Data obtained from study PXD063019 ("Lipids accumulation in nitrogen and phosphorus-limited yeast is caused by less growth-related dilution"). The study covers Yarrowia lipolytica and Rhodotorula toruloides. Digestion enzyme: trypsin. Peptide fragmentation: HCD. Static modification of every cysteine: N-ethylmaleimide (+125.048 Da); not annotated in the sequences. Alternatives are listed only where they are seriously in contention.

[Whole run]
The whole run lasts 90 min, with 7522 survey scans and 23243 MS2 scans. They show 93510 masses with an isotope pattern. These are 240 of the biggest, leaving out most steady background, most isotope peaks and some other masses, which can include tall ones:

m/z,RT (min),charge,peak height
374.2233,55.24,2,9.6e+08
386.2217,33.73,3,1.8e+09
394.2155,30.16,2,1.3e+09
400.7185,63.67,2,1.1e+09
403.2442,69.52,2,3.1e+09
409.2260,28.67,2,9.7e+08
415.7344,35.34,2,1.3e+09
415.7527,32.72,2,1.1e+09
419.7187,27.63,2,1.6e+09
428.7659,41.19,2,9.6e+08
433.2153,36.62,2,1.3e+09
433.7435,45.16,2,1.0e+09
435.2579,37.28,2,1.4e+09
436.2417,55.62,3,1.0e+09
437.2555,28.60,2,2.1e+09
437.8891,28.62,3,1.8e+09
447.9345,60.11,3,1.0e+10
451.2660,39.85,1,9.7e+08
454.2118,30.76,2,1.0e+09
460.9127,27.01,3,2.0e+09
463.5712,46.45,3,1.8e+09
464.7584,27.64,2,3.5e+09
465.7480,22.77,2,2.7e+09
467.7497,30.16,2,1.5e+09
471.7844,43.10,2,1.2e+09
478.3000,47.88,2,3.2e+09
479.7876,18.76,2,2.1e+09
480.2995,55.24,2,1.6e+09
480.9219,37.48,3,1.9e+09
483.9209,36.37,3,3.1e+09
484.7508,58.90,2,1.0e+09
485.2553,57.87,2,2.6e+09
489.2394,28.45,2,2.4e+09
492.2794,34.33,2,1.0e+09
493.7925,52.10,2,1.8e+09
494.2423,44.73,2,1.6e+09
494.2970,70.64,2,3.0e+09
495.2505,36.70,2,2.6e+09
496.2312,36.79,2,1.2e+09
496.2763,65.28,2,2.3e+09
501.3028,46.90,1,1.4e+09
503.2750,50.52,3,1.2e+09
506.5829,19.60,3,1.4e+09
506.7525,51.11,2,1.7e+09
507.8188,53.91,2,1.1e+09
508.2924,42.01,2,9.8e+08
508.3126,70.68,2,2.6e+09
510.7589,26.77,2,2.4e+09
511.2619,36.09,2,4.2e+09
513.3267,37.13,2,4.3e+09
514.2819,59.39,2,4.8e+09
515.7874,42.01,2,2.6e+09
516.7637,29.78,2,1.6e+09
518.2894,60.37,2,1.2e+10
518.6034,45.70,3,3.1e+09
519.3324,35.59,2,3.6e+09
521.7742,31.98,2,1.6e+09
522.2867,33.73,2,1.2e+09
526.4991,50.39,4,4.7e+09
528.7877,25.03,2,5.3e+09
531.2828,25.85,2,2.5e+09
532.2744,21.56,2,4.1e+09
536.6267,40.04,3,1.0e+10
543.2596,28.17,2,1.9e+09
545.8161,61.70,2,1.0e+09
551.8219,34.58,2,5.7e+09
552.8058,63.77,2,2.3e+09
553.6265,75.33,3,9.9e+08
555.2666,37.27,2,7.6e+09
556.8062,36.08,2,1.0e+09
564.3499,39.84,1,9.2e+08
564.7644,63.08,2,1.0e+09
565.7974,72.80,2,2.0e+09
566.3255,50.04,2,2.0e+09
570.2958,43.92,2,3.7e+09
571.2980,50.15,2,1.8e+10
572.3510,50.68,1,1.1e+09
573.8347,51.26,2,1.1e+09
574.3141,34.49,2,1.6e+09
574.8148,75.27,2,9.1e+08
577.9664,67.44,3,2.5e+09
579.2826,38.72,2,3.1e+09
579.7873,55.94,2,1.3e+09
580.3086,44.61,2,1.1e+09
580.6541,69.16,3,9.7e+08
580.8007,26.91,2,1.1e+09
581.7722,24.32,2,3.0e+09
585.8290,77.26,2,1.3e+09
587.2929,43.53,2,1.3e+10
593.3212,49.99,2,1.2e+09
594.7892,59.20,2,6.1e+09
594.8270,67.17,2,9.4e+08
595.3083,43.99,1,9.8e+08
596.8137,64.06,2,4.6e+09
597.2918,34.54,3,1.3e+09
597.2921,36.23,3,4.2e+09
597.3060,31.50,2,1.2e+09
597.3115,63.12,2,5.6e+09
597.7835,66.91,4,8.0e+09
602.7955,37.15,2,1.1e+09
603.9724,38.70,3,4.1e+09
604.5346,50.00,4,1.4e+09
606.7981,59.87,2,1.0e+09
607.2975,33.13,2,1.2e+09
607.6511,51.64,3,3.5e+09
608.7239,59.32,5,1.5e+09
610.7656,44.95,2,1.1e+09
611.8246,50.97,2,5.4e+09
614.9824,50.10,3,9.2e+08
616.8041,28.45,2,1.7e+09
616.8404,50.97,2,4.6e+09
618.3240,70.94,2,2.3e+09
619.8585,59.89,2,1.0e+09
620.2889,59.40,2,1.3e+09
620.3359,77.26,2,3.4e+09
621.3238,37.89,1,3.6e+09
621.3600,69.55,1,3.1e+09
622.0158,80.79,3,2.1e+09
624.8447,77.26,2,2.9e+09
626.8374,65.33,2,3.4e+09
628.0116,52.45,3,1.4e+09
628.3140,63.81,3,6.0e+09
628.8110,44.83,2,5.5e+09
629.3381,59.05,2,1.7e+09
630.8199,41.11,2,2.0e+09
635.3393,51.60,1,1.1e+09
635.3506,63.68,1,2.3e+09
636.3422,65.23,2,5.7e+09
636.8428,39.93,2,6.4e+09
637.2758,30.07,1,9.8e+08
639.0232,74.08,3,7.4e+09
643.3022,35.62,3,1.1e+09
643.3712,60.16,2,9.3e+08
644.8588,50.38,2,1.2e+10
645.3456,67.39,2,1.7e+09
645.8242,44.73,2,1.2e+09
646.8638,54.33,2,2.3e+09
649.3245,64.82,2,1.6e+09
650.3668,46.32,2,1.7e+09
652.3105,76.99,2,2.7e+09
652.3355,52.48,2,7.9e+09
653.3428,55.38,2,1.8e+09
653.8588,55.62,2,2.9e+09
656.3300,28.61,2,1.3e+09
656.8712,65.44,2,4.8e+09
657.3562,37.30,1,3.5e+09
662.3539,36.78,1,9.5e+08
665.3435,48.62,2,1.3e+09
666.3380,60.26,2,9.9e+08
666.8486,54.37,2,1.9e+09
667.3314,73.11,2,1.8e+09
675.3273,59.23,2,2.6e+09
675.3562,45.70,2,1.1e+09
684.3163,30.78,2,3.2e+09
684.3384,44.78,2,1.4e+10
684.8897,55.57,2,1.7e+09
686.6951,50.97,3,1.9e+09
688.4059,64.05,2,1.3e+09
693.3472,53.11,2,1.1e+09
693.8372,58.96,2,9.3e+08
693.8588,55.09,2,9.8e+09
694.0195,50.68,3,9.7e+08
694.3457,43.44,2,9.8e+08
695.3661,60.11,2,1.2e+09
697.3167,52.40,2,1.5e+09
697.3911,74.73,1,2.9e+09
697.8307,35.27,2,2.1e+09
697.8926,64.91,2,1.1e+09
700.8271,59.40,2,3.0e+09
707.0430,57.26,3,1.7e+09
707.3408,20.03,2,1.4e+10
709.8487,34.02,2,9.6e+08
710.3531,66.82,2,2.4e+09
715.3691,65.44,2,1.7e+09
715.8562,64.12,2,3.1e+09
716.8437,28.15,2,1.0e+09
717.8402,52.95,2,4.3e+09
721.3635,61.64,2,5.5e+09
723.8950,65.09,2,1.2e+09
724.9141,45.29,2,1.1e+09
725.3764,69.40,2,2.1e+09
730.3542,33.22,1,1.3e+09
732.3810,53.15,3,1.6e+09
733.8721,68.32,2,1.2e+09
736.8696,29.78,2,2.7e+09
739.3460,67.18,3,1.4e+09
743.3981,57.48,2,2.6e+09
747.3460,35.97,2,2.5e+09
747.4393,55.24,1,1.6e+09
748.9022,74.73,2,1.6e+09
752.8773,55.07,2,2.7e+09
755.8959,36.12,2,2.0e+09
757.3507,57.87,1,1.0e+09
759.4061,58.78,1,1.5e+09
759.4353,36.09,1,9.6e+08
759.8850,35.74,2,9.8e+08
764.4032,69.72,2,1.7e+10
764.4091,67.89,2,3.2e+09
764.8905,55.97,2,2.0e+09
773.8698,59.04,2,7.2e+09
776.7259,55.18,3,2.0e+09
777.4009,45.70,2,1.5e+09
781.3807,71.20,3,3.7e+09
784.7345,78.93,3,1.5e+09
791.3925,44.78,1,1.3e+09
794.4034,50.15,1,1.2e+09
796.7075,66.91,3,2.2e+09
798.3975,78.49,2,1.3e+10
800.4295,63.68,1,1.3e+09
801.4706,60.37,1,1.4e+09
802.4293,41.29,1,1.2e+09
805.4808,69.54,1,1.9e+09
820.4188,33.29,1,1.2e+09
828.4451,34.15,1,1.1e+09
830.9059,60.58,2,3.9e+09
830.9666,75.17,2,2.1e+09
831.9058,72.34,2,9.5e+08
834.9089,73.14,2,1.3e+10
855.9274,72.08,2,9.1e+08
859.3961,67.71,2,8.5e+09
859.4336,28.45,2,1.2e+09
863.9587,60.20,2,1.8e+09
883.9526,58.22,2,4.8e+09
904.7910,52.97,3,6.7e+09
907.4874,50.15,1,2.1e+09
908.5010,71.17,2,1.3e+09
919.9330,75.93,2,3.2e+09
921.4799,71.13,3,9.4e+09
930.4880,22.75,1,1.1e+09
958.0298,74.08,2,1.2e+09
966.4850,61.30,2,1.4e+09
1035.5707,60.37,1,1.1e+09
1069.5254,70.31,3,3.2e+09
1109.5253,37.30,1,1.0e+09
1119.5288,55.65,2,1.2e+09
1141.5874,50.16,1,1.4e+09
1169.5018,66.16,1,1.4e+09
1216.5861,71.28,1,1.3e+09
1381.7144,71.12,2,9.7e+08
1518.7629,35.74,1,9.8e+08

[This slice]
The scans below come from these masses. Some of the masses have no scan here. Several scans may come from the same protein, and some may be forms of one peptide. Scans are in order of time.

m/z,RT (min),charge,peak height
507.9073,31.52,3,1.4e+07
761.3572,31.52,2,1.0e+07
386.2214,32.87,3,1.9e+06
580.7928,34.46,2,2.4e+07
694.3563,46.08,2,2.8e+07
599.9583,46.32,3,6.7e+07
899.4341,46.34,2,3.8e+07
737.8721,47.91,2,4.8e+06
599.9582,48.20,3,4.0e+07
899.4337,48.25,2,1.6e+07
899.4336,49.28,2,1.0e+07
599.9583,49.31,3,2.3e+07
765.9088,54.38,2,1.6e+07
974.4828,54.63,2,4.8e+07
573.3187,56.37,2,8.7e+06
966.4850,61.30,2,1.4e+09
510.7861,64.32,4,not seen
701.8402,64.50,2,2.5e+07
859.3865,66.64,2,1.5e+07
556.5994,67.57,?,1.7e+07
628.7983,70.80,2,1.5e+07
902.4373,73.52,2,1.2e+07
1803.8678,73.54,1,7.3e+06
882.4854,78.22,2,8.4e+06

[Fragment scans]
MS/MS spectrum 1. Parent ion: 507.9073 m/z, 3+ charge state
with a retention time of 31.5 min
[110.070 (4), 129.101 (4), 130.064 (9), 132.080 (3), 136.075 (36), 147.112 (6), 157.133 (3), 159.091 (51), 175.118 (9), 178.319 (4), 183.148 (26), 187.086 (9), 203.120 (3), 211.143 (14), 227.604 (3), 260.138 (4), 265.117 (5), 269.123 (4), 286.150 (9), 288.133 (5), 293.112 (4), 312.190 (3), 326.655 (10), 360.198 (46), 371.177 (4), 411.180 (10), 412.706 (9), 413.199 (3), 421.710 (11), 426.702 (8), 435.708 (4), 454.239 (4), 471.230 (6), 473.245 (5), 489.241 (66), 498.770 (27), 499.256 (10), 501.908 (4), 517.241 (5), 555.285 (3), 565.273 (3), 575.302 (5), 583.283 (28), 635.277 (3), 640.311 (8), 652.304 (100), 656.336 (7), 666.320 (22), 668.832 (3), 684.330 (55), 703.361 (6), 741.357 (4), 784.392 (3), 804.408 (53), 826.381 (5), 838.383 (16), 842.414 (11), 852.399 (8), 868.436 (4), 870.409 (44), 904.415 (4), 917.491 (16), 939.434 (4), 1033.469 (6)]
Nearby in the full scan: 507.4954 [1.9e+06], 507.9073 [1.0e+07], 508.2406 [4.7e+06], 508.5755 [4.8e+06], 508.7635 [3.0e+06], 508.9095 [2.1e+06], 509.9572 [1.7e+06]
Peptide candidates:
1. ERPAETWYEGQR - 0.99
Source protein: Alpha-1,2-mannosyltransferase, glycosyltransferase family 15 protein (Rt10032_c16g5761, A0A511KQF1)
Fragment matches:
* 136.075 = Imm-Y
* 159.091 = Imm-W
* 175.118 = y(1)
* 260.138 = int. TW-28
* 265.117 = int. YE-28
* 269.123 = b(2)-17
* 286.150 = b(2)
* 288.133 = int. TW
* 293.112 = int. YE
* 326.655 = y(5)(2+)
* 360.198 = y(3)
* 411.180 = y(6)-17(2+)
* 426.702 = b(7)-18(2+)
* 435.708 = b(7)(2+)
* 454.239 = b(4)
* 471.230 = y(4)-18
* 489.241 = y(4)
* 501.908 = prec-18(3+)
* 517.241 = b(8)(2+)
* 555.285 = a(5)
* 565.273 = b(5)-18
* 583.283 = b(5)
* 635.277 = y(5)-17
* 652.304 = y(5)
* 656.336 = a(6)
* 666.320 = b(6)-18
* 684.330 = b(6)
* 838.383 = y(6)
* 842.414 = a(7)
* 852.399 = b(7)-18
* 870.409 = b(7)
* 939.434 = y(7)
* 1033.469 = b(8)

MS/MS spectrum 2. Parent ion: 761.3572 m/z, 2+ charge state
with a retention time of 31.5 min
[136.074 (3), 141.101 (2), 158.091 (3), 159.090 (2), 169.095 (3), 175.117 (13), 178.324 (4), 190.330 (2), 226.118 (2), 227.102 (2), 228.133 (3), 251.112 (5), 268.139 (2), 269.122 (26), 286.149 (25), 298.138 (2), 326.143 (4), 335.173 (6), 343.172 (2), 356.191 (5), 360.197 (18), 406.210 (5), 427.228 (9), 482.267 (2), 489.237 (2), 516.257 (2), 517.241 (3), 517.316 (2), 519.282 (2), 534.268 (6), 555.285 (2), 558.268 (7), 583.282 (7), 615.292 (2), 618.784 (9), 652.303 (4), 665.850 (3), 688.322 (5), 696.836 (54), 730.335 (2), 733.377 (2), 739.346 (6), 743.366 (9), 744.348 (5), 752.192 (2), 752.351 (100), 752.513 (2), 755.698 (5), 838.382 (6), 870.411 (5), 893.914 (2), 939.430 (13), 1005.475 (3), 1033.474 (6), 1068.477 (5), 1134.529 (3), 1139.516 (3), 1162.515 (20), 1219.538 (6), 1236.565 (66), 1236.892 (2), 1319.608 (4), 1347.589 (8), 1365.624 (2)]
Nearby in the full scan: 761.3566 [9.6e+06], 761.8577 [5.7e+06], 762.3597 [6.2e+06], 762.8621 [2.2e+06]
Same neutral mass as scan 1, at another charge and at about the same time. The peaks in common include that scan's b(8), b(8)(2+), y(1), y(3), y(4), y(5), y(6) and y(7).
Peptide candidates:
1. ERPAETWYEGQR - 0.99
Source protein: Alpha-1,2-mannosyltransferase, glycosyltransferase family 15 protein (Rt10032_c16g5761, A0A511KQF1)
Fragment matches:
* 136.074 = Imm-Y
* 141.101 = int. PA-28
* 158.091 = y(1)-17
* 159.090 = Imm-W
* 169.095 = int. PA
* 175.117 = y(1)
* 268.139 = b(2)-18
* 269.122 = b(2)-17
* 286.149 = b(2)
* 298.138 = int. PAE
* 343.172 = y(3)-17
* 360.197 = y(3)
* 489.237 = y(4)
* 517.241 = b(8)(2+)
* 555.285 = a(5)
* 583.282 = b(5)
* 618.784 = y(10)(2+)
* 652.303 = y(5)
* 688.322 = y(11)-17(2+)
* 696.836 = y(11)(2+)
* 752.351 = prec-18(2+)
* 838.382 = y(6)
* 870.411 = b(7)
* 939.430 = y(7)
* 1005.475 = a(8)
* 1033.474 = b(8)
* 1068.477 = y(8)
* 1139.516 = y(9)
* 1162.515 = b(9)
* 1219.538 = b(10)
* 1236.565 = y(10)
* 1319.608 = a(11)
* 1347.589 = b(11)

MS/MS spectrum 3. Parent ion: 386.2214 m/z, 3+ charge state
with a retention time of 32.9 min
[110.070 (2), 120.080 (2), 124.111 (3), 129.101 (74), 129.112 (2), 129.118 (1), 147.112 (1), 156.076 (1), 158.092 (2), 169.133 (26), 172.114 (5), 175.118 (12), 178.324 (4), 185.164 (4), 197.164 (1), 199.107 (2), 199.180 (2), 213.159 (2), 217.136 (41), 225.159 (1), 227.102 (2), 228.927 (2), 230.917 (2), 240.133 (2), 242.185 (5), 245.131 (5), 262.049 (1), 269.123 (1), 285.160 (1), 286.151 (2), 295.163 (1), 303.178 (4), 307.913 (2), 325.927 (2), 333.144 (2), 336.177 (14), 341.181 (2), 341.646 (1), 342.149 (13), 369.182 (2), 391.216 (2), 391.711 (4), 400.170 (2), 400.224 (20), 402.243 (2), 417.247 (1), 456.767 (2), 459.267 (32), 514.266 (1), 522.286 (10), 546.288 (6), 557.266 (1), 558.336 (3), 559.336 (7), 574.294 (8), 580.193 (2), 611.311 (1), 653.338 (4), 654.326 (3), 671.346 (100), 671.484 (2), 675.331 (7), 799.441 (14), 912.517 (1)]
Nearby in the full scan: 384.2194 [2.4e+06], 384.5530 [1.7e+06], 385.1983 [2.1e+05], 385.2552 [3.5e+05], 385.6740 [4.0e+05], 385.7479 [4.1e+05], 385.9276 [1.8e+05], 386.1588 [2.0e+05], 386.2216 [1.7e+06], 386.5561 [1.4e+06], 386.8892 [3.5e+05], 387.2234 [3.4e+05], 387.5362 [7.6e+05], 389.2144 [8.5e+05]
Peptide candidates: unknown

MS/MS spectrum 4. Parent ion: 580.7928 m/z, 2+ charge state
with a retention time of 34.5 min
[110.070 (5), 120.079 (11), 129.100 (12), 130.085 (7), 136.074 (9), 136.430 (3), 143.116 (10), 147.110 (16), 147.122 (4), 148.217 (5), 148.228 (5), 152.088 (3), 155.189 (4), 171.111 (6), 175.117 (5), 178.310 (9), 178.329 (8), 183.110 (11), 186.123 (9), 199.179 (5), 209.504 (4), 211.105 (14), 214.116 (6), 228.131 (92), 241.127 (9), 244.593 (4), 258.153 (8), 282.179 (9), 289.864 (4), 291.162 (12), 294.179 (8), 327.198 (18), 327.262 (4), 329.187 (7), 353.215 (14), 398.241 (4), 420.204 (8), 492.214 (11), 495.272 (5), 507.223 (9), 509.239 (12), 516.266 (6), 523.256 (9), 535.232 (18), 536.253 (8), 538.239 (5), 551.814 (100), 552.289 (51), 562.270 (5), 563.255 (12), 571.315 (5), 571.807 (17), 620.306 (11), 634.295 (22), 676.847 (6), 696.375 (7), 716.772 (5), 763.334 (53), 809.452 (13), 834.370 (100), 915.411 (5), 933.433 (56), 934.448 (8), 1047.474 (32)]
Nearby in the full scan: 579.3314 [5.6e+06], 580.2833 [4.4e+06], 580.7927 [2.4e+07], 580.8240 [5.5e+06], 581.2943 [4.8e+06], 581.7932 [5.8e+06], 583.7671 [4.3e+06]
Peptide candidates:
1. INVAEVDESGK - 0.99
Source protein: 40S ribosomal protein S21 (FGENESH: predicted gene_6.340, A0A061ASF9)
Fragment matches:
* 129.100 = y(1)-18
* 130.085 = y(1)-17
* 147.110 = y(1)
* 186.123 = y(2)-18
* 211.105 = b(2)-17
* 228.131 = b(2)
* 291.162 = y(3)
* 327.198 = b(3)
* 398.241 = b(4)
* 420.204 = y(4)
* 535.232 = y(5)
* 634.295 = y(6)
* 763.334 = y(7)
* 834.370 = y(8)
* 933.433 = y(9)
* 1047.474 = y(10)

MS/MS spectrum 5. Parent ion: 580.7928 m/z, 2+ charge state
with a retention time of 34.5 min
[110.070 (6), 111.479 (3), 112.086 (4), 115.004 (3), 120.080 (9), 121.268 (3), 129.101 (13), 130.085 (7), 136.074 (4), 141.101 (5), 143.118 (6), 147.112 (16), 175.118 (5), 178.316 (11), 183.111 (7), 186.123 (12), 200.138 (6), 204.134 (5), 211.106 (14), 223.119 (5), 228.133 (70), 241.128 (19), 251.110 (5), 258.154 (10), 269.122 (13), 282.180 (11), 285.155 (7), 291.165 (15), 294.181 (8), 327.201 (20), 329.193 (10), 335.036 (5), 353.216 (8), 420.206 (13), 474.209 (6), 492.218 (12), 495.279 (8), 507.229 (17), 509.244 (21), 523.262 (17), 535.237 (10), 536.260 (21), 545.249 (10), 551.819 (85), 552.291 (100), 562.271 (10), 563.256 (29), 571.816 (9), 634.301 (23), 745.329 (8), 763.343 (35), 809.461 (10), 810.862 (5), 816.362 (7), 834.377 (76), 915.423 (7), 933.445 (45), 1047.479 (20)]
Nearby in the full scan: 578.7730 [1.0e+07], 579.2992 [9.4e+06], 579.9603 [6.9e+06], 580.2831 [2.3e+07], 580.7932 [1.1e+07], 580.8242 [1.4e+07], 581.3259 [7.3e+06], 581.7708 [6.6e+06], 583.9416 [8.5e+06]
Same precursor as scan 4 and at about the same time. The peaks in common include that scan's y(3), y(4), y(5), y(6), y(7), y(8), y(9) and y(10).
Peptide candidates:
1. INVAEVDESGK - 0.99
Source protein: 40S ribosomal protein S21 (FGENESH: predicted gene_6.340, A0A061ASF9)
Fragment matches:
* 129.101 = y(1)-18
* 130.085 = y(1)-17
* 147.112 = y(1)
* 186.123 = y(2)-18
* 200.138 = a(2)
* 204.134 = y(2)
* 211.106 = b(2)-17
* 228.133 = b(2)
* 285.155 = int. NVA
* 291.165 = y(3)
* 327.201 = b(3)
* 420.206 = y(4)
* 535.237 = y(5)
* 634.301 = y(6)
* 745.329 = y(7)-18
* 763.343 = y(7)
* 816.362 = y(8)-18
* 834.377 = y(8)
* 933.445 = y(9)
* 1047.479 = y(10)

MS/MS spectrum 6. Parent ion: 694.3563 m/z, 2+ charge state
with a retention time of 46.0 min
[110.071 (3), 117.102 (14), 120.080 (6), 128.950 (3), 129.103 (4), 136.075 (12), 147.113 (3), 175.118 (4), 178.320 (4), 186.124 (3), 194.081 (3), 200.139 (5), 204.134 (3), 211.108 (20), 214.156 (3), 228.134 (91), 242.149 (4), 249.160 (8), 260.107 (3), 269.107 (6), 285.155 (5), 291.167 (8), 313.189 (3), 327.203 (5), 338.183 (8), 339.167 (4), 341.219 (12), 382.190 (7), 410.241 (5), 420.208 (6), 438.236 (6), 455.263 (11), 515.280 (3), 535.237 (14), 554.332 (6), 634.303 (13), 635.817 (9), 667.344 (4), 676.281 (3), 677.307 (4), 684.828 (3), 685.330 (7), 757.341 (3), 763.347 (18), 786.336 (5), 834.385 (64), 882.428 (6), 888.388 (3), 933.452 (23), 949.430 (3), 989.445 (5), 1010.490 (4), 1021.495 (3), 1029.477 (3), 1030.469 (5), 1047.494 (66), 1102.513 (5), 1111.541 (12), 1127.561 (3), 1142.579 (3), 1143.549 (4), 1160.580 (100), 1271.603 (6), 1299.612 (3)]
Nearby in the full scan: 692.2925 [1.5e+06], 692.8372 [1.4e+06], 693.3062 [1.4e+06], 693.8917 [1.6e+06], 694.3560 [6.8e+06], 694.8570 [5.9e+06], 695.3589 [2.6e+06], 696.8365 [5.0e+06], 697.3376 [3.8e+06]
Compared with scan 4, this peptide measures about 227.13 Da heavier. Recurring here: scan 4's y(3), y(4), y(5), y(6), y(7), y(8), y(9) and y(10). Moved by the same mass: that scan's b(2) to 455.263 (b(4) here), b(3) to 554.332 (b(5) here).
Peptide candidates:
1. VQINVAEVDESGK - 0.99
Source protein: 40S ribosomal protein S21 (FGENESH: predicted gene_6.340, A0A061ASF9)
Fragment matches:
* 129.103 = y(1)-18
* 147.113 = y(1)
* 186.124 = y(2)-18
* 200.139 = a(2)
* 204.134 = y(2)
* 211.108 = b(2)-17
* 214.156 = int. QI-28
* 228.134 = b(2)
* 242.149 = int. QI
* 285.155 = int. NVA
* 291.167 = y(3)
* 327.203 = int. INV
* 341.219 = b(3)
* 420.208 = y(4)
* 438.236 = b(4)-17
* 455.263 = b(4)
* 535.237 = y(5)
* 554.332 = b(5)
* 634.303 = y(6)
* 635.817 = y(12)-18(2+)
* 763.347 = y(7)
* 834.385 = y(8)
* 933.452 = y(9)
* 1029.477 = y(10)-18
* 1030.469 = y(10)-17
* 1047.494 = y(10)
* 1142.579 = y(11)-18
* 1143.549 = y(11)-17
* 1160.580 = y(11)
* 1271.603 = y(12)-17

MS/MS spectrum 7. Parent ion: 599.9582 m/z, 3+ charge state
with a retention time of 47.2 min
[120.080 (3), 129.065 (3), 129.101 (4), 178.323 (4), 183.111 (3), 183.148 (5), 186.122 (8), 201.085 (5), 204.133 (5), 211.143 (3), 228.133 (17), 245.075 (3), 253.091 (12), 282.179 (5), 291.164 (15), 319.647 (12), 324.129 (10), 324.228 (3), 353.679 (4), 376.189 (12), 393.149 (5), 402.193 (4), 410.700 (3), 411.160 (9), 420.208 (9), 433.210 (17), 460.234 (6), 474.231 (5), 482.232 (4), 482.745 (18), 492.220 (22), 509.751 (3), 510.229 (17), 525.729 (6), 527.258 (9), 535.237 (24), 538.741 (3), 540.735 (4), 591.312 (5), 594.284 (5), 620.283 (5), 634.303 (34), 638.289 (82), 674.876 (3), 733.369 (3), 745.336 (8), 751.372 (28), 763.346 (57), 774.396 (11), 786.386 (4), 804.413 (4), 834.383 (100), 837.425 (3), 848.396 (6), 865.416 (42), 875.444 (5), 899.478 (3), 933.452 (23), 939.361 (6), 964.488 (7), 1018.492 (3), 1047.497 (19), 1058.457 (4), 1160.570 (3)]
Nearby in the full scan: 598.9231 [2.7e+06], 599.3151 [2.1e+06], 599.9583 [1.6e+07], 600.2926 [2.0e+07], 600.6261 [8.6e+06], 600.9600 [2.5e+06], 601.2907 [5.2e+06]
Relative to scan 6, the neutral mass is about 410.15 Da heavier. Recurring here: that scan's y(4), y(5), y(6), y(7), y(8), y(9), y(10) and y(11). Shifted by that mass: scan 6's b(2) to 638.289 (b(6) here), b(3) to 751.372 (b(7) here), b(4) to 865.416 (b(8) here), b(5) to 964.488 (b(9) here).
Peptide candidates:
1. DHASVQINVAEVDESGK - 0.99
Source protein: 40S ribosomal protein S21 (FGENESH: predicted gene_6.340, A0A061ASF9)
Fragment matches:
* 129.101 = y(1)-18
* 186.122 = y(2)-18
* 201.085 = int. AE
* 204.133 = y(2)
* 228.133 = int. VQ
* 245.075 = int. DE
* 253.091 = b(2)
* 291.164 = y(3)
* 319.647 = b(6)(2+)
* 324.129 = b(3)
* 376.189 = b(7)(2+)
* 393.149 = b(4)-18
* 402.193 = y(4)-18
* 411.160 = b(4)
* 420.208 = y(4)
* 433.210 = b(8)(2+)
* 474.231 = b(9)-17(2+)
* 482.232 = a(5)
* 482.745 = b(9)(2+)
* 492.220 = b(5)-18
* 509.751 = b(10)-17(2+)
* 510.229 = b(5)
* 535.237 = y(5)
* 594.284 = prec-17(3+)
* 620.283 = b(6)-18
* 634.303 = y(6)
* 638.289 = b(6)
* 733.369 = b(7)-18
* 745.336 = y(7)-18
* 751.372 = b(7)
* 763.346 = y(7)
* 834.383 = y(8)
* 837.425 = a(8)
* 848.396 = b(8)-17
* 865.416 = b(8)
* 933.452 = y(9)
* 964.488 = b(9)
* 1018.492 = b(10)-17
* 1047.497 = y(10)
* 1160.570 = y(11)

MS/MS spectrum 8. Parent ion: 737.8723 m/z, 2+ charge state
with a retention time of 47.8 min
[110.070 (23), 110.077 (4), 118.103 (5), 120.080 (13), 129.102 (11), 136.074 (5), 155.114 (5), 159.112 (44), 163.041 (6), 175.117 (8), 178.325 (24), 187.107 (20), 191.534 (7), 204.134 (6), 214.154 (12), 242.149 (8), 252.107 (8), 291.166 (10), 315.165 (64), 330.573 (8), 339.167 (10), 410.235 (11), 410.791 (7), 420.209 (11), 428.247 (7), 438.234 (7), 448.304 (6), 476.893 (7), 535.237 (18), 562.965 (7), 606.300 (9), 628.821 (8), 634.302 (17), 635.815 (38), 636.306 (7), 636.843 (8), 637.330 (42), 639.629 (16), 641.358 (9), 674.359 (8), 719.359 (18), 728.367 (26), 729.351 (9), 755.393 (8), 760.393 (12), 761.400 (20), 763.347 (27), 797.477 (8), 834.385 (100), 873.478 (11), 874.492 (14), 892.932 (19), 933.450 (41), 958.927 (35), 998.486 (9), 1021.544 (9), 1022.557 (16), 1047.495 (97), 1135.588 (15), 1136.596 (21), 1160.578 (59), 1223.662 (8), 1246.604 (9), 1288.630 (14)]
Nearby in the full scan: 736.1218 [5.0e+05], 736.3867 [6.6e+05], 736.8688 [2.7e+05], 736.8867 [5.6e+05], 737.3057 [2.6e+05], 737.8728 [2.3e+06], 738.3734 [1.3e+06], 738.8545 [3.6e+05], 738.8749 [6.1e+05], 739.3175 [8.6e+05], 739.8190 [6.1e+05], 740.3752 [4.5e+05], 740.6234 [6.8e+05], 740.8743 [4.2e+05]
Relative to scan 6, the neutral mass is about 87.03 Da heavier. Recurring here: scan 6's y(4), y(5), y(6), y(7), y(8), y(9), y(10) and y(11). Moved by the same mass: scan 6's b(2) to 315.165 (b(3) here), b(3) to 428.247 (b(4) here), b(5) to 641.358 (b(6) here).
Peptide candidates:
1. SVQINVAEVDESGK - 0.99
Source protein: 40S ribosomal protein S21 (FGENESH: predicted gene_6.340, A0A061ASF9)
Fragment matches:
* 129.102 = y(1)-18
* 159.112 = a(2)
* 187.107 = b(2)
* 204.134 = y(2)
* 214.154 = int. QI-28
* 242.149 = int. QI
* 291.166 = y(3)
* 315.165 = b(3)
* 410.235 = b(4)-18
* 420.209 = y(4)
* 428.247 = b(4)
* 535.237 = y(5)
* 634.302 = y(6)
* 635.815 = y(12)-18(2+)
* 636.306 = y(12)-17(2+)
* 641.358 = b(6)
* 729.351 = prec-17(2+)
* 763.347 = y(7)
* 834.385 = y(8)
* 933.450 = y(9)
* 1047.495 = y(10)
* 1160.578 = y(11)
* 1288.630 = y(12)

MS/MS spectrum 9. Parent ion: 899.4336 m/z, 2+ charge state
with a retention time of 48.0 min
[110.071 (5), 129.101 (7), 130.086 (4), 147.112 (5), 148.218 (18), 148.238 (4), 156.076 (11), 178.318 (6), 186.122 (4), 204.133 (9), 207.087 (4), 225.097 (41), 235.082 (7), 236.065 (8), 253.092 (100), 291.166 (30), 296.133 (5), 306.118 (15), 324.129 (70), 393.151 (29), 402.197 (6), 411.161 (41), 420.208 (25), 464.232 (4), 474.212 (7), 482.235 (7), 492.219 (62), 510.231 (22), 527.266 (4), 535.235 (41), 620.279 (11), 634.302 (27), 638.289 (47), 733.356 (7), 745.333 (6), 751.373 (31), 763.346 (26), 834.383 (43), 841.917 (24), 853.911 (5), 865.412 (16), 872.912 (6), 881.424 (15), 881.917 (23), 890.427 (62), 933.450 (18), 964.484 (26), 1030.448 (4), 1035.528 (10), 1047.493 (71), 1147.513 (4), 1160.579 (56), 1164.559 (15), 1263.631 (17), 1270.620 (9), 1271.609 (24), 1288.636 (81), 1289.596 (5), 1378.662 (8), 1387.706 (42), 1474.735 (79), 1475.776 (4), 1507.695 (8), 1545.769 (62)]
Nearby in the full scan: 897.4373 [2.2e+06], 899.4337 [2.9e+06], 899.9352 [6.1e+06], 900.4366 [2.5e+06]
Same neutral mass as scan 7, at another charge. Recurring here: that scan's y(4), y(5), y(6), y(7), y(8), y(9), y(10) and y(11).
Peptide candidates:
1. DHASVQINVAEVDESGK - 0.99
Source protein: 40S ribosomal protein S21 (FGENESH: predicted gene_6.340, A0A061ASF9)
Fragment matches:
* 110.071 = Imm-H
* 129.101 = y(1)-18
* 130.086 = y(1)-17
* 147.112 = y(1)
* 186.122 = y(2)-18
* 204.133 = y(2)
* 225.097 = a(2)
* 235.082 = b(2)-18
* 253.092 = b(2)
* 291.166 = y(3)
* 296.133 = a(3)
* 306.118 = b(3)-18
* 324.129 = b(3)
* 393.151 = b(4)-18
* 402.197 = y(4)-18
* 411.161 = b(4)
* 420.208 = y(4)
* 482.235 = a(5)
* 492.219 = b(5)-18
* 510.231 = b(5)
* 535.235 = y(5)
* 620.279 = b(6)-18
* 634.302 = y(6)
* 638.289 = b(6)
* 733.356 = b(7)-18
* 745.333 = y(7)-18
* 751.373 = b(7)
* 763.346 = y(7)
* 834.383 = y(8)
* 841.917 = y(16)(2+)
* 865.412 = b(8)
* 890.427 = prec-18(2+)
* 933.450 = y(9)
* 964.484 = b(9)
* 1035.528 = b(10)
* 1047.493 = y(10)
* 1160.579 = y(11)
* 1164.559 = b(11)
* 1263.631 = b(12)
* 1270.620 = y(12)-18
* 1271.609 = y(12)-17
* 1288.636 = y(12)
* 1378.662 = b(13)
* 1387.706 = y(13)
* 1474.735 = y(14)
* 1507.695 = b(14)
* 1545.769 = y(15)

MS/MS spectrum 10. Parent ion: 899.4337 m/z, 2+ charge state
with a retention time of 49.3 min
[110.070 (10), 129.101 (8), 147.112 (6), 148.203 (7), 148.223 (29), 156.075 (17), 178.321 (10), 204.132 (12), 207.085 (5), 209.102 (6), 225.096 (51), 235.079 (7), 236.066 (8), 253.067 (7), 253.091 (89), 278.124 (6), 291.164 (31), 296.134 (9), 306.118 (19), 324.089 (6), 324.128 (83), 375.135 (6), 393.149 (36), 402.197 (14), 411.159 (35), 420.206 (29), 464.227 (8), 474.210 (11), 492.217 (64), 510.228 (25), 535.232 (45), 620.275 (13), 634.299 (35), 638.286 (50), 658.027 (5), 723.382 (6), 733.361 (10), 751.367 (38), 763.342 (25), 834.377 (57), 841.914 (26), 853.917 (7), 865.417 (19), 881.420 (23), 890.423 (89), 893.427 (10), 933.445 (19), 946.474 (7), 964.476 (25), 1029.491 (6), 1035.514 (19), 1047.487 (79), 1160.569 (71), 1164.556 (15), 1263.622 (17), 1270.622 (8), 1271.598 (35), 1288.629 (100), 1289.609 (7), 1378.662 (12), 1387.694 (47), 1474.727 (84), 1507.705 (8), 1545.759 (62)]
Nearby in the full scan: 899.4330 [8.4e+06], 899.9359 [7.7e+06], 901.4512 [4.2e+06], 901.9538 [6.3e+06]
Same neutral mass as scan 7, at another charge, but 2 min later. The peaks in common include that scan's y(4), y(5), y(6), y(7), y(8), y(9), y(10) and y(11).
Peptide candidates:
1. DHASVQINVAEVDESGK - 0.99
Source protein: 40S ribosomal protein S21 (FGENESH: predicted gene_6.340, A0A061ASF9)
Fragment matches:
* 110.070 = Imm-H
* 129.101 = y(1)-18
* 147.112 = y(1)
* 204.132 = y(2)
* 209.102 = int. HA
* 225.096 = a(2)
* 235.079 = b(2)-18
* 253.091 = b(2)
* 291.164 = y(3)
* 296.134 = a(3)
* 306.118 = b(3)-18
* 324.128 = b(3)
* 393.149 = b(4)-18
* 402.197 = y(4)-18
* 411.159 = b(4)
* 420.206 = y(4)
* 492.217 = b(5)-18
* 510.228 = b(5)
* 535.232 = y(5)
* 620.275 = b(6)-18
* 634.299 = y(6)
* 638.286 = b(6)
* 733.361 = b(7)-18
* 751.367 = b(7)
* 763.342 = y(7)
* 834.377 = y(8)
* 841.914 = y(16)(2+)
* 865.417 = b(8)
* 890.423 = prec-18(2+)
* 933.445 = y(9)
* 946.474 = b(9)-18
* 964.476 = b(9)
* 1035.514 = b(10)
* 1047.487 = y(10)
* 1160.569 = y(11)
* 1164.556 = b(11)
* 1263.622 = b(12)
* 1270.622 = y(12)-18
* 1271.598 = y(12)-17
* 1288.629 = y(12)
* 1387.694 = y(13)
* 1474.727 = y(14)
* 1545.759 = y(15)

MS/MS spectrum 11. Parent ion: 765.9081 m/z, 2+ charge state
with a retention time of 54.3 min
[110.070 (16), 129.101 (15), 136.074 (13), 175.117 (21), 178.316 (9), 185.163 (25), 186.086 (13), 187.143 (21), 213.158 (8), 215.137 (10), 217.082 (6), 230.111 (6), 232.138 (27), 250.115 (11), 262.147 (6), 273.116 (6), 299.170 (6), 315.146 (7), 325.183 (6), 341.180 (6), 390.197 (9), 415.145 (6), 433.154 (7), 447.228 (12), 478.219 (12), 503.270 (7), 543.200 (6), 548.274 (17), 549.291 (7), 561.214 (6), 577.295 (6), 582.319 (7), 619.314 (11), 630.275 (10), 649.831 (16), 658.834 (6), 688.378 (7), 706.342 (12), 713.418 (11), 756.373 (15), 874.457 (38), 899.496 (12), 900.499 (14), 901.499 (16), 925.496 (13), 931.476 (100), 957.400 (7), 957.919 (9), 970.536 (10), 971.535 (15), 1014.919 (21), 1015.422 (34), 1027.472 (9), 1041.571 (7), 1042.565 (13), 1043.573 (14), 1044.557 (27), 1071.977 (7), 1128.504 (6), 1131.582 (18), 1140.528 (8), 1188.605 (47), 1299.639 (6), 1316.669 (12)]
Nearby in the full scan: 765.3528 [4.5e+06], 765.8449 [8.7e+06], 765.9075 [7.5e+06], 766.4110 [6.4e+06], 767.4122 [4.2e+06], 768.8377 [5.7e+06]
Peptide candidates:
1. TLQGSIGPSLVSESR - 0.99
Source protein: Mitochondrial import inner membrane translocase subunit TIM44 (RHTO0S_01e15258g, A0A061AEZ6)
Fragment matches:
* 175.117 = y(1)
* 185.163 = int. LV-28
* 186.086 = int. QG
* 187.143 = a(2)
* 213.158 = int. LV
* 215.137 = b(2)
* 217.082 = int. SE
* 262.147 = y(2)
* 273.116 = int. QGS
* 299.170 = int. LQG
* 325.183 = b(3)-18
* 478.219 = y(4)
* 577.295 = y(5)
* 582.319 = b(6)-18
* 649.831 = y(13)-18(2+)
* 658.834 = y(13)(2+)
* 874.457 = y(8)
* 931.476 = y(9)
* 1044.557 = y(10)
* 1131.582 = y(11)
* 1188.605 = y(12)
* 1299.639 = y(13)-17
* 1316.669 = y(13)

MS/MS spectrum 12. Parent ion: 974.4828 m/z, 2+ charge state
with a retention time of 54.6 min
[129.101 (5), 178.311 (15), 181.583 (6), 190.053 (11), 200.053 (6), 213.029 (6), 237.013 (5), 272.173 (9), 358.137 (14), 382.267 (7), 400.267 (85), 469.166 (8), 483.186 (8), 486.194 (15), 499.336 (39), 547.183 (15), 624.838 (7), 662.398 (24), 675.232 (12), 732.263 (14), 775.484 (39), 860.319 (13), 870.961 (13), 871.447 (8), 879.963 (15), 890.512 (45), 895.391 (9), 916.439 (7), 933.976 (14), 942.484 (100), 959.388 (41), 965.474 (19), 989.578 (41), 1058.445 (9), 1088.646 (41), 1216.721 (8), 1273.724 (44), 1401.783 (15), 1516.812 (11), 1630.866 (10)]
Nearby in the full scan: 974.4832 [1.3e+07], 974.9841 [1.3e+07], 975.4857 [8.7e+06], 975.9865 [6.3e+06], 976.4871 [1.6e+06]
Peptide candidates:
1. [Acetyl]-M[Oxidation]QNDQGQVVDLYVPRK - 0.99
Source protein: 40S ribosomal protein S21 (FGENESH: predicted gene_6.340, A0A061ASF9)
Fragment matches:
* 129.101 = y(1)-18
* 190.053 = b(1)
* 358.137 = int. QND
* 400.267 = y(3)
* 483.186 = b(4)-64
* 486.194 = int. QNDQ
* 499.336 = y(4)
* 547.183 = b(4)
* 662.398 = y(5)
* 675.232 = b(5)
* 732.263 = b(6)
* 775.484 = y(6)
* 860.319 = b(7)
* 870.961 = y(15)-18(2+)
* 871.447 = y(15)-17(2+)
* 879.963 = y(15)(2+)
* 890.512 = y(7)
* 895.391 = b(8)-64
* 942.484 = prec-64(2+)
* 959.388 = b(8)
* 965.474 = prec-18(2+)
* 989.578 = y(8)
* 1058.445 = b(9)
* 1088.646 = y(9)
* 1273.724 = y(11)
* 1401.783 = y(12)
* 1516.812 = y(13)
* 1630.866 = y(14)

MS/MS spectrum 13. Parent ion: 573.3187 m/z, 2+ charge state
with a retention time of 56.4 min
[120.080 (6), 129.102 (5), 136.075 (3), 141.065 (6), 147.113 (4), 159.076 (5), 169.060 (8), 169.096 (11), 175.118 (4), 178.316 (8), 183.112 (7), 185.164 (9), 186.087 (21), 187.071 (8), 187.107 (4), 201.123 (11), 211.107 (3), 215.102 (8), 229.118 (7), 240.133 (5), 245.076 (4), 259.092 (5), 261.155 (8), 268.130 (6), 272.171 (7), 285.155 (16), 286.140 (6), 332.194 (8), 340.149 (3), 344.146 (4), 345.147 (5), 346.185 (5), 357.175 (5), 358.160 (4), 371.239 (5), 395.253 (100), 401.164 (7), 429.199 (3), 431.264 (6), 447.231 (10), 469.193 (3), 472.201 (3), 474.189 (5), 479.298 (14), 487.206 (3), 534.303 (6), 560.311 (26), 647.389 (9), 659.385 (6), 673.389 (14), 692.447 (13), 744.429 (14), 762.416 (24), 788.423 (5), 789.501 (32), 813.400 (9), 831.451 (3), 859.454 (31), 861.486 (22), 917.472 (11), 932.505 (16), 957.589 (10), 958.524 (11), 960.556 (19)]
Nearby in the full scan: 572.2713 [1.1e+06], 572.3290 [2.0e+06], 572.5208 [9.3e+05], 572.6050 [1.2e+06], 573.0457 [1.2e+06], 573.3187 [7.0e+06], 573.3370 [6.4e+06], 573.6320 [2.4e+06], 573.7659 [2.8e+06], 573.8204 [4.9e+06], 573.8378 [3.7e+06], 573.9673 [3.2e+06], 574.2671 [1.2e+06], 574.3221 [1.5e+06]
Peptide candidates:
1. GQVVDLYVPR - 0.99
Source protein: 40S ribosomal protein S21 (FGENESH: predicted gene_6.340, A0A061ASF9)
Fragment matches:
* 136.075 = Imm-Y
* 169.060 = b(2)-17
* 175.118 = y(1)
* 186.087 = b(2)
* 268.130 = b(3)-17
* 272.171 = y(2)
* 285.155 = b(3)
* 371.239 = y(3)
* 534.303 = y(4)
* 647.389 = y(5)
* 762.416 = y(6)
* 861.486 = y(7)
* 960.556 = y(8)

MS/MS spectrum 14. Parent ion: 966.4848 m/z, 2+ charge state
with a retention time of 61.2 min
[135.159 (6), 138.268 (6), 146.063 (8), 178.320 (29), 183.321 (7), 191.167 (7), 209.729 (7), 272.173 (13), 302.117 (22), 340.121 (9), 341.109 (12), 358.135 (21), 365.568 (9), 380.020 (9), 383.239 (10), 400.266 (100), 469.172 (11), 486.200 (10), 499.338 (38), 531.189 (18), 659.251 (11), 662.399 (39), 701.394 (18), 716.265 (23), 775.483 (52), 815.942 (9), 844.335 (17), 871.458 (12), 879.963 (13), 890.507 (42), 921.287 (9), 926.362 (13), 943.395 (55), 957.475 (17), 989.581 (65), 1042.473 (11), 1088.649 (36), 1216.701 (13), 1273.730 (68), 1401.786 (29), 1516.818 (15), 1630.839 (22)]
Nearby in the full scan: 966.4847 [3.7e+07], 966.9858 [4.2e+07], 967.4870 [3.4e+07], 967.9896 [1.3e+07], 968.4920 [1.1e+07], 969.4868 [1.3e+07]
Relative to scan 12, this peptide measures about 16.00 Da lighter. Shared peaks include scan 12's y(7), y(8), y(9), y(11), y(12), y(13), y(14) and y(15)(2+). Moved by the same mass: scan 12's b(4) to 531.189, b(5) to 659.251, b(6) to 716.265, b(7) to 844.335, b(8) to 943.395.
Peptide candidates:
1. [Acetyl]-MQNDQGQVVDLYVPRK - 0.99
Source protein: 40S ribosomal protein S21 (FGENESH: predicted gene_6.340, A0A061ASF9)
Fragment matches:
* 146.063 = a(1)
* 302.117 = b(2)
* 358.135 = int. QND
* 383.239 = y(3)-17
* 400.266 = y(3)
* 499.338 = y(4)
* 531.189 = b(4)
* 659.251 = b(5)
* 662.399 = y(5)
* 701.394 = y(12)(2+)
* 716.265 = b(6)
* 775.483 = y(6)
* 815.942 = y(14)(2+)
* 844.335 = b(7)
* 871.458 = y(15)-17(2+)
* 879.963 = y(15)(2+)
* 890.507 = y(7)
* 926.362 = b(8)-17
* 943.395 = b(8)
* 957.475 = prec-18(2+)
* 989.581 = y(8)
* 1042.473 = b(9)
* 1088.649 = y(9)
* 1216.701 = y(10)
* 1273.730 = y(11)
* 1401.786 = y(12)
* 1516.818 = y(13)
* 1630.839 = y(14)

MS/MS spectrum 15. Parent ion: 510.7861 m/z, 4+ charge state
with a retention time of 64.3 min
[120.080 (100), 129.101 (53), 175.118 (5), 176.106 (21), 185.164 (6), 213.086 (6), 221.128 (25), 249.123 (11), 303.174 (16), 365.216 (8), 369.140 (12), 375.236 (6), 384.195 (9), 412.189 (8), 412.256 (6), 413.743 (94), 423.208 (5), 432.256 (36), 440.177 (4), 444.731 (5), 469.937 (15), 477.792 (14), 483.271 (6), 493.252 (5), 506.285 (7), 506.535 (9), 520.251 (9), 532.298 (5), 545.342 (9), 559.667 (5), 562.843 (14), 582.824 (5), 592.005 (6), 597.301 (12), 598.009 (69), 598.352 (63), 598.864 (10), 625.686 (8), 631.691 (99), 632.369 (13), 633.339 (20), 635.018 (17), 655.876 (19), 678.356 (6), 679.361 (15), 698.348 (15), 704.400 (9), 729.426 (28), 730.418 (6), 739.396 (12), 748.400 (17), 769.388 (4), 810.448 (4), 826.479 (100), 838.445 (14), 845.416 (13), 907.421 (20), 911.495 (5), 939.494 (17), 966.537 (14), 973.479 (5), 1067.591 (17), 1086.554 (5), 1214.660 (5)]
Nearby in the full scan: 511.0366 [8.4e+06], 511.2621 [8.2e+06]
Peptide candidates:
1. FTDRLPDAGLKPPSLGSLR - 0.99
Source protein: Rad60/SUMO-like domain-containing protein (FGENESH: predicted gene_11.50, A0A0K3CL61)
Fragment matches:
* 120.080 = Imm-F
* 175.118 = y(1)
* 213.086 = int. PD
* 221.128 = a(2)
* 249.123 = b(2)
* 365.216 = y(7)(2+)
* 375.236 = y(3)
* 413.743 = y(8)(2+)
* 423.208 = b(7)(2+)
* 432.256 = y(4)
* 469.937 = y(14)(3+)
* 477.792 = y(9)(2+)
* 506.285 = prec-18(4+)
* 506.535 = prec-17(4+)
* 520.251 = b(4)
* 545.342 = y(5)
* 559.667 = y(16)(3+)
* 562.843 = y(11)(2+)
* 598.009 = y(17)(3+)
* 631.691 = y(18)(3+)
* 632.369 = y(6)
* 633.339 = b(5)
* 655.876 = y(13)(2+)
* 704.400 = y(14)(2+)
* 729.426 = y(7)
* 739.396 = b(14)-18(2+)
* 748.400 = b(14)(2+)
* 826.479 = y(8)
* 845.416 = b(7)
* 973.479 = b(9)
* 1086.554 = b(10)
* 1214.660 = b(11)

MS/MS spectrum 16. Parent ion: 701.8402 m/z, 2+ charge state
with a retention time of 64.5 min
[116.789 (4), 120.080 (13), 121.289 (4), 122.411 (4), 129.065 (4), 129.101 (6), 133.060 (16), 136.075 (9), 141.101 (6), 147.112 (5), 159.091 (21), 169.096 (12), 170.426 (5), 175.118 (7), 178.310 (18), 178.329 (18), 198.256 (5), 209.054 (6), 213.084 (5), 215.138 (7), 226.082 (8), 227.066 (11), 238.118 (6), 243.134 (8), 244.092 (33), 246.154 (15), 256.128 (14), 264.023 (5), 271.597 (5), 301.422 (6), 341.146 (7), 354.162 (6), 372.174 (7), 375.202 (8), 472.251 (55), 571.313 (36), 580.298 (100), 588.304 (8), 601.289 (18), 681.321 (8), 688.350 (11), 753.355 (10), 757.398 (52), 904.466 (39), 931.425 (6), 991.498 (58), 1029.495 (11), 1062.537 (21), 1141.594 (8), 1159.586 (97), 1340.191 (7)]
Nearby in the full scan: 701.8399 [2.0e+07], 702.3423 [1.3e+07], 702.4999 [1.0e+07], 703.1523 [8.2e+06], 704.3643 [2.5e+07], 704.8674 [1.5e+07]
Peptide candidates:
1. DQPASFWVPEAR - 0.99
Source protein: SRR1-like domain-containing protein (FGENESH: predicted gene_7.64, A0A0K3CFV1)
Fragment matches:
* 120.080 = Imm-F
* 141.101 = int. PA-28
* 159.091 = Imm-W
* 169.096 = int. PA
* 175.118 = y(1)
* 226.082 = b(2)-18
* 227.066 = b(2)-17
* 238.118 = int. PAS-18
* 244.092 = b(2)
* 246.154 = y(2)
* 256.128 = int. PAS
* 341.146 = b(3)
* 375.202 = y(3)
* 472.251 = y(4)
* 571.313 = y(5)
* 580.298 = y(10)(2+)
* 757.398 = y(6)
* 904.466 = y(7)
* 931.425 = b(8)
* 991.498 = y(8)
* 1062.537 = y(9)
* 1159.586 = y(10)

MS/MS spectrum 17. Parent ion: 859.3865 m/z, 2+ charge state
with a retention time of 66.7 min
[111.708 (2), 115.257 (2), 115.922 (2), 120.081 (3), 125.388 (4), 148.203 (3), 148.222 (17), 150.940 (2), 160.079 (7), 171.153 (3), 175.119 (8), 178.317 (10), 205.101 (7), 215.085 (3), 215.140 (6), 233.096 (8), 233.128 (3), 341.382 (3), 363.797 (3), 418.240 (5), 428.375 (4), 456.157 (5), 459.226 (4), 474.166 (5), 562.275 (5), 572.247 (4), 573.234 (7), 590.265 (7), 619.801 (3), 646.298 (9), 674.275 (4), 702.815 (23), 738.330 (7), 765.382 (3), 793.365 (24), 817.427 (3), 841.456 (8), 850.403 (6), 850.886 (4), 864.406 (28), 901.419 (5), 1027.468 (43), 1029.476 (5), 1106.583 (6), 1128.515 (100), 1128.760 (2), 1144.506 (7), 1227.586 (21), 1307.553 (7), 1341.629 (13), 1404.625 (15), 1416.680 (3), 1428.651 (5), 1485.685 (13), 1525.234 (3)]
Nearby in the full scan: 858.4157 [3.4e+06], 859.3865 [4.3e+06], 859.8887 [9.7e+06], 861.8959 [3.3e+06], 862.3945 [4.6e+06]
Peptide candidates:
1. MTGSNVTYAFCGSVR - 0.99
Source protein: 40S ribosomal protein S21 (FGENESH: predicted gene_6.340, A0A061ASF9)
Fragment matches:
* 120.081 = Imm-F
* 175.119 = y(1)
* 205.101 = a(2)
* 215.085 = b(2)-18
* 233.096 = b(2)
* 418.240 = y(4)
* 474.166 = b(5)-17
* 572.247 = b(6)-18
* 573.234 = b(6)-17
* 590.265 = b(6)
* 646.298 = y(5)
* 674.275 = b(7)-17
* 793.365 = y(6)
* 864.406 = y(7)
* 1027.468 = y(8)
* 1128.515 = y(9)
* 1227.586 = y(10)
* 1341.629 = y(11)
* 1428.651 = y(12)
* 1485.685 = y(13)

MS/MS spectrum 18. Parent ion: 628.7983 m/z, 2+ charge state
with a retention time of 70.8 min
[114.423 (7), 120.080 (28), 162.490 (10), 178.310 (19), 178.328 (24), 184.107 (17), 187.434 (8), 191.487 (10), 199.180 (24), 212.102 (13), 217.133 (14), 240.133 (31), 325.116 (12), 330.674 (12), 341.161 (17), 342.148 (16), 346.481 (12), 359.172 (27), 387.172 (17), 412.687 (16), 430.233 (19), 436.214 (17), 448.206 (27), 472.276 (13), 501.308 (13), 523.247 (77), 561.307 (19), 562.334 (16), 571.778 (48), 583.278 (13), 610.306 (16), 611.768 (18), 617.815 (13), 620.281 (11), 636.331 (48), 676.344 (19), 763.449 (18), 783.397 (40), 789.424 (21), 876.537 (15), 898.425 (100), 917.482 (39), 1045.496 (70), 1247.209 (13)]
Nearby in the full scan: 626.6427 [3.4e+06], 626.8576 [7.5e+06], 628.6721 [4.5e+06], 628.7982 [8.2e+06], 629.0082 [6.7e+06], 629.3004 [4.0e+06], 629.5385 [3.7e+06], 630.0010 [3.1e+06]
Peptide candidates:
1. NPFDFLSSSSR - 0.99
Source protein: Uncharacterized protein (AAT19DRAFT_14906, A0A2T0A961)
Fragment matches:
* 120.080 = Imm-F
* 184.107 = a(2)
* 212.102 = b(2)
* 341.161 = b(3)-18
* 342.148 = b(3)-17
* 359.172 = b(3)
* 436.214 = y(4)
* 523.247 = y(5)
* 571.778 = y(10)(2+)
* 620.281 = prec-17(2+)
* 636.331 = y(6)
* 783.397 = y(7)
* 898.425 = y(8)
* 1045.496 = y(9)

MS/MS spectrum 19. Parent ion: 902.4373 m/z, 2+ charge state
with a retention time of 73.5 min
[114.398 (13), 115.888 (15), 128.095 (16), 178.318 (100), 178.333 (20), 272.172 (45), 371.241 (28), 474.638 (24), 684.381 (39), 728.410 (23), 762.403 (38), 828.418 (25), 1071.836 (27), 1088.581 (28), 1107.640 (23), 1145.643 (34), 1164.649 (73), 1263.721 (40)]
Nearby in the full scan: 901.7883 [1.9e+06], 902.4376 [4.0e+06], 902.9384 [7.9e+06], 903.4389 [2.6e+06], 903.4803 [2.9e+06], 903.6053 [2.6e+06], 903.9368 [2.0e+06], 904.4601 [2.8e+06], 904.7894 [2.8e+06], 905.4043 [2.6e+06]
Compared with scan 14, the neutral mass is about 128.09 Da lighter. Shifted by that mass: that scan's y(3) to 272.172 (y(2) here), y(4) to 371.241 (y(3) here), y(7) to 762.403 (y(6) here), y(11) to 1145.643 (y(10) here).
Peptide candidates:
1. [Acetyl]-MQNDQGQVVDLYVPR - 0.90
Source protein: 40S ribosomal protein S21 (FGENESH: predicted gene_6.340, A0A061ASF9)
Fragment matches:
* 272.172 = y(2)
* 371.241 = y(3)
* 762.403 = y(6)
* 1145.643 = y(10)

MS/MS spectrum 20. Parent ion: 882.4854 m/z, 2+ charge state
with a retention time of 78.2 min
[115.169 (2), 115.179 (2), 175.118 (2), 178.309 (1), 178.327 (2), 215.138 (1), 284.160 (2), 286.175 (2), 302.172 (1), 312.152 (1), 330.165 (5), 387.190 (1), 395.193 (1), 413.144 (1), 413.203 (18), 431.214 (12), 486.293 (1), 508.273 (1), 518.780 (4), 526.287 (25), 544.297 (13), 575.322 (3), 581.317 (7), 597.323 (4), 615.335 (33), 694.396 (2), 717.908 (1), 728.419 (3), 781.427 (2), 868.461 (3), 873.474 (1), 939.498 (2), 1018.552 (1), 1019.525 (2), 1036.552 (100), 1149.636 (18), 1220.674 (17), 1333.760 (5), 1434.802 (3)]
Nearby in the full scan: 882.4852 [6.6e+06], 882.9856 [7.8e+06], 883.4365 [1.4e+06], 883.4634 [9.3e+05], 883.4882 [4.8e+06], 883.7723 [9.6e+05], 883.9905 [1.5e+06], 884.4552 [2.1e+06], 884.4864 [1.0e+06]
Peptide candidates:
1. LISDVSITGRAEYALR - 0.60
Source protein: Vacuolar protein sorting-associated protein 35 (B0I71DRAFT_128141, A0A1H6QCG3, Yarrowia lipolytica), if the peptide is right
Fragment matches:
* 175.118 = y(1)
* 215.138 = int. IT
* 284.160 = int. SIT-18
* 302.172 = int. SIT
* 518.780 = y(9)(2+)
* 575.322 = y(10)(2+)
* 597.323 = b(6)-18
* 615.335 = b(6)
* 728.419 = b(7)
* 873.474 = prec-18(2+)
* 1019.525 = y(9)-17
* 1036.552 = y(9)
* 1149.636 = y(10)

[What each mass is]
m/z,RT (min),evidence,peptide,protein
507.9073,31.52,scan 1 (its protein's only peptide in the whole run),ERPAETWYEGQR,"Alpha-1,2-mannosyltransferase, glycosyltransferase family 15 protein (A0A511KQF1) (rests on one peptide)"
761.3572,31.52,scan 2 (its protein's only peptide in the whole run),ERPAETWYEGQR,"Alpha-1,2-mannosyltransferase, glycosyltransferase family 15 protein (A0A511KQF1) (rests on one peptide)"
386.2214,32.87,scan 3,unknown,-
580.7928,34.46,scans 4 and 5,INVAEVDESGK,40S ribosomal protein S21 (A0A061ASF9)
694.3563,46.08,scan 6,VQINVAEVDESGK,40S ribosomal protein S21 (A0A061ASF9)
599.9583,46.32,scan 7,DHASVQINVAEVDESGK,40S ribosomal protein S21 (A0A061ASF9)
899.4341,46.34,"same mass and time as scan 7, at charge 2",DHASVQINVAEVDESGK,40S ribosomal protein S21 (A0A061ASF9)
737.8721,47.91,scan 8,SVQINVAEVDESGK,40S ribosomal protein S21 (A0A061ASF9)
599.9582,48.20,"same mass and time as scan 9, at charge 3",DHASVQINVAEVDESGK,40S ribosomal protein S21 (A0A061ASF9)
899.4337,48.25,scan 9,DHASVQINVAEVDESGK,40S ribosomal protein S21 (A0A061ASF9)
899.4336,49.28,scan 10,DHASVQINVAEVDESGK,40S ribosomal protein S21 (A0A061ASF9)
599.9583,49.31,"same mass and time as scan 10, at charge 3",DHASVQINVAEVDESGK,40S ribosomal protein S21 (A0A061ASF9)
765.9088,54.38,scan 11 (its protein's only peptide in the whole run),TLQGSIGPSLVSESR,Mitochondrial import inner membrane translocase subunit TIM44 (A0A061AEZ6) (rests on one peptide)
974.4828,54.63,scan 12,[Acetyl]-M[Oxidation]QNDQGQVVDLYVPRK,40S ribosomal protein S21 (A0A061ASF9)
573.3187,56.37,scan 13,GQVVDLYVPR,40S ribosomal protein S21 (A0A061ASF9)
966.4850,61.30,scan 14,[Acetyl]-MQNDQGQVVDLYVPRK,40S ribosomal protein S21 (A0A061ASF9)
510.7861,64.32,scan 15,FTDRLPDAGLKPPSLGSLR,Rad60/SUMO-like domain-containing protein (A0A0K3CL61)
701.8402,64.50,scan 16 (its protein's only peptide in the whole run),DQPASFWVPEAR,SRR1-like domain-containing protein (A0A0K3CFV1) (rests on one peptide)
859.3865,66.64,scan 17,MTGSNVTYAFCGSVR,40S ribosomal protein S21 (A0A061ASF9)
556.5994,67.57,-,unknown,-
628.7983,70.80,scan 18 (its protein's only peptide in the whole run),NPFDFLSSSSR,Uncharacterized protein (A0A2T0A961) (rests on one peptide)
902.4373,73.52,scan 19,[Acetyl]-MQNDQGQVVDLYVPR,40S ribosomal protein S21 (A0A061ASF9)
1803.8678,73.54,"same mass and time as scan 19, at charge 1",[Acetyl]-MQNDQGQVVDLYVPR,40S ribosomal protein S21 (A0A061ASF9)
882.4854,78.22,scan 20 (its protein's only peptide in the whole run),LISDVSITGRAEYALR (uncertain),"Vacuolar protein sorting-associated protein 35 (A0A1H6QCG3), if the peptide is right (rests on one peptide)"

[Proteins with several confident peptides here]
- Scans 4, 5, 6, 7, 8, 9, 10, 12, 13, 14, 17 and 19: 8 peptides of 40S ribosomal protein S21 (FGENESH: predicted gene_6.340, A0A061ASF9). These scans cover residues 1-16 and 28-59 of its 86 residues.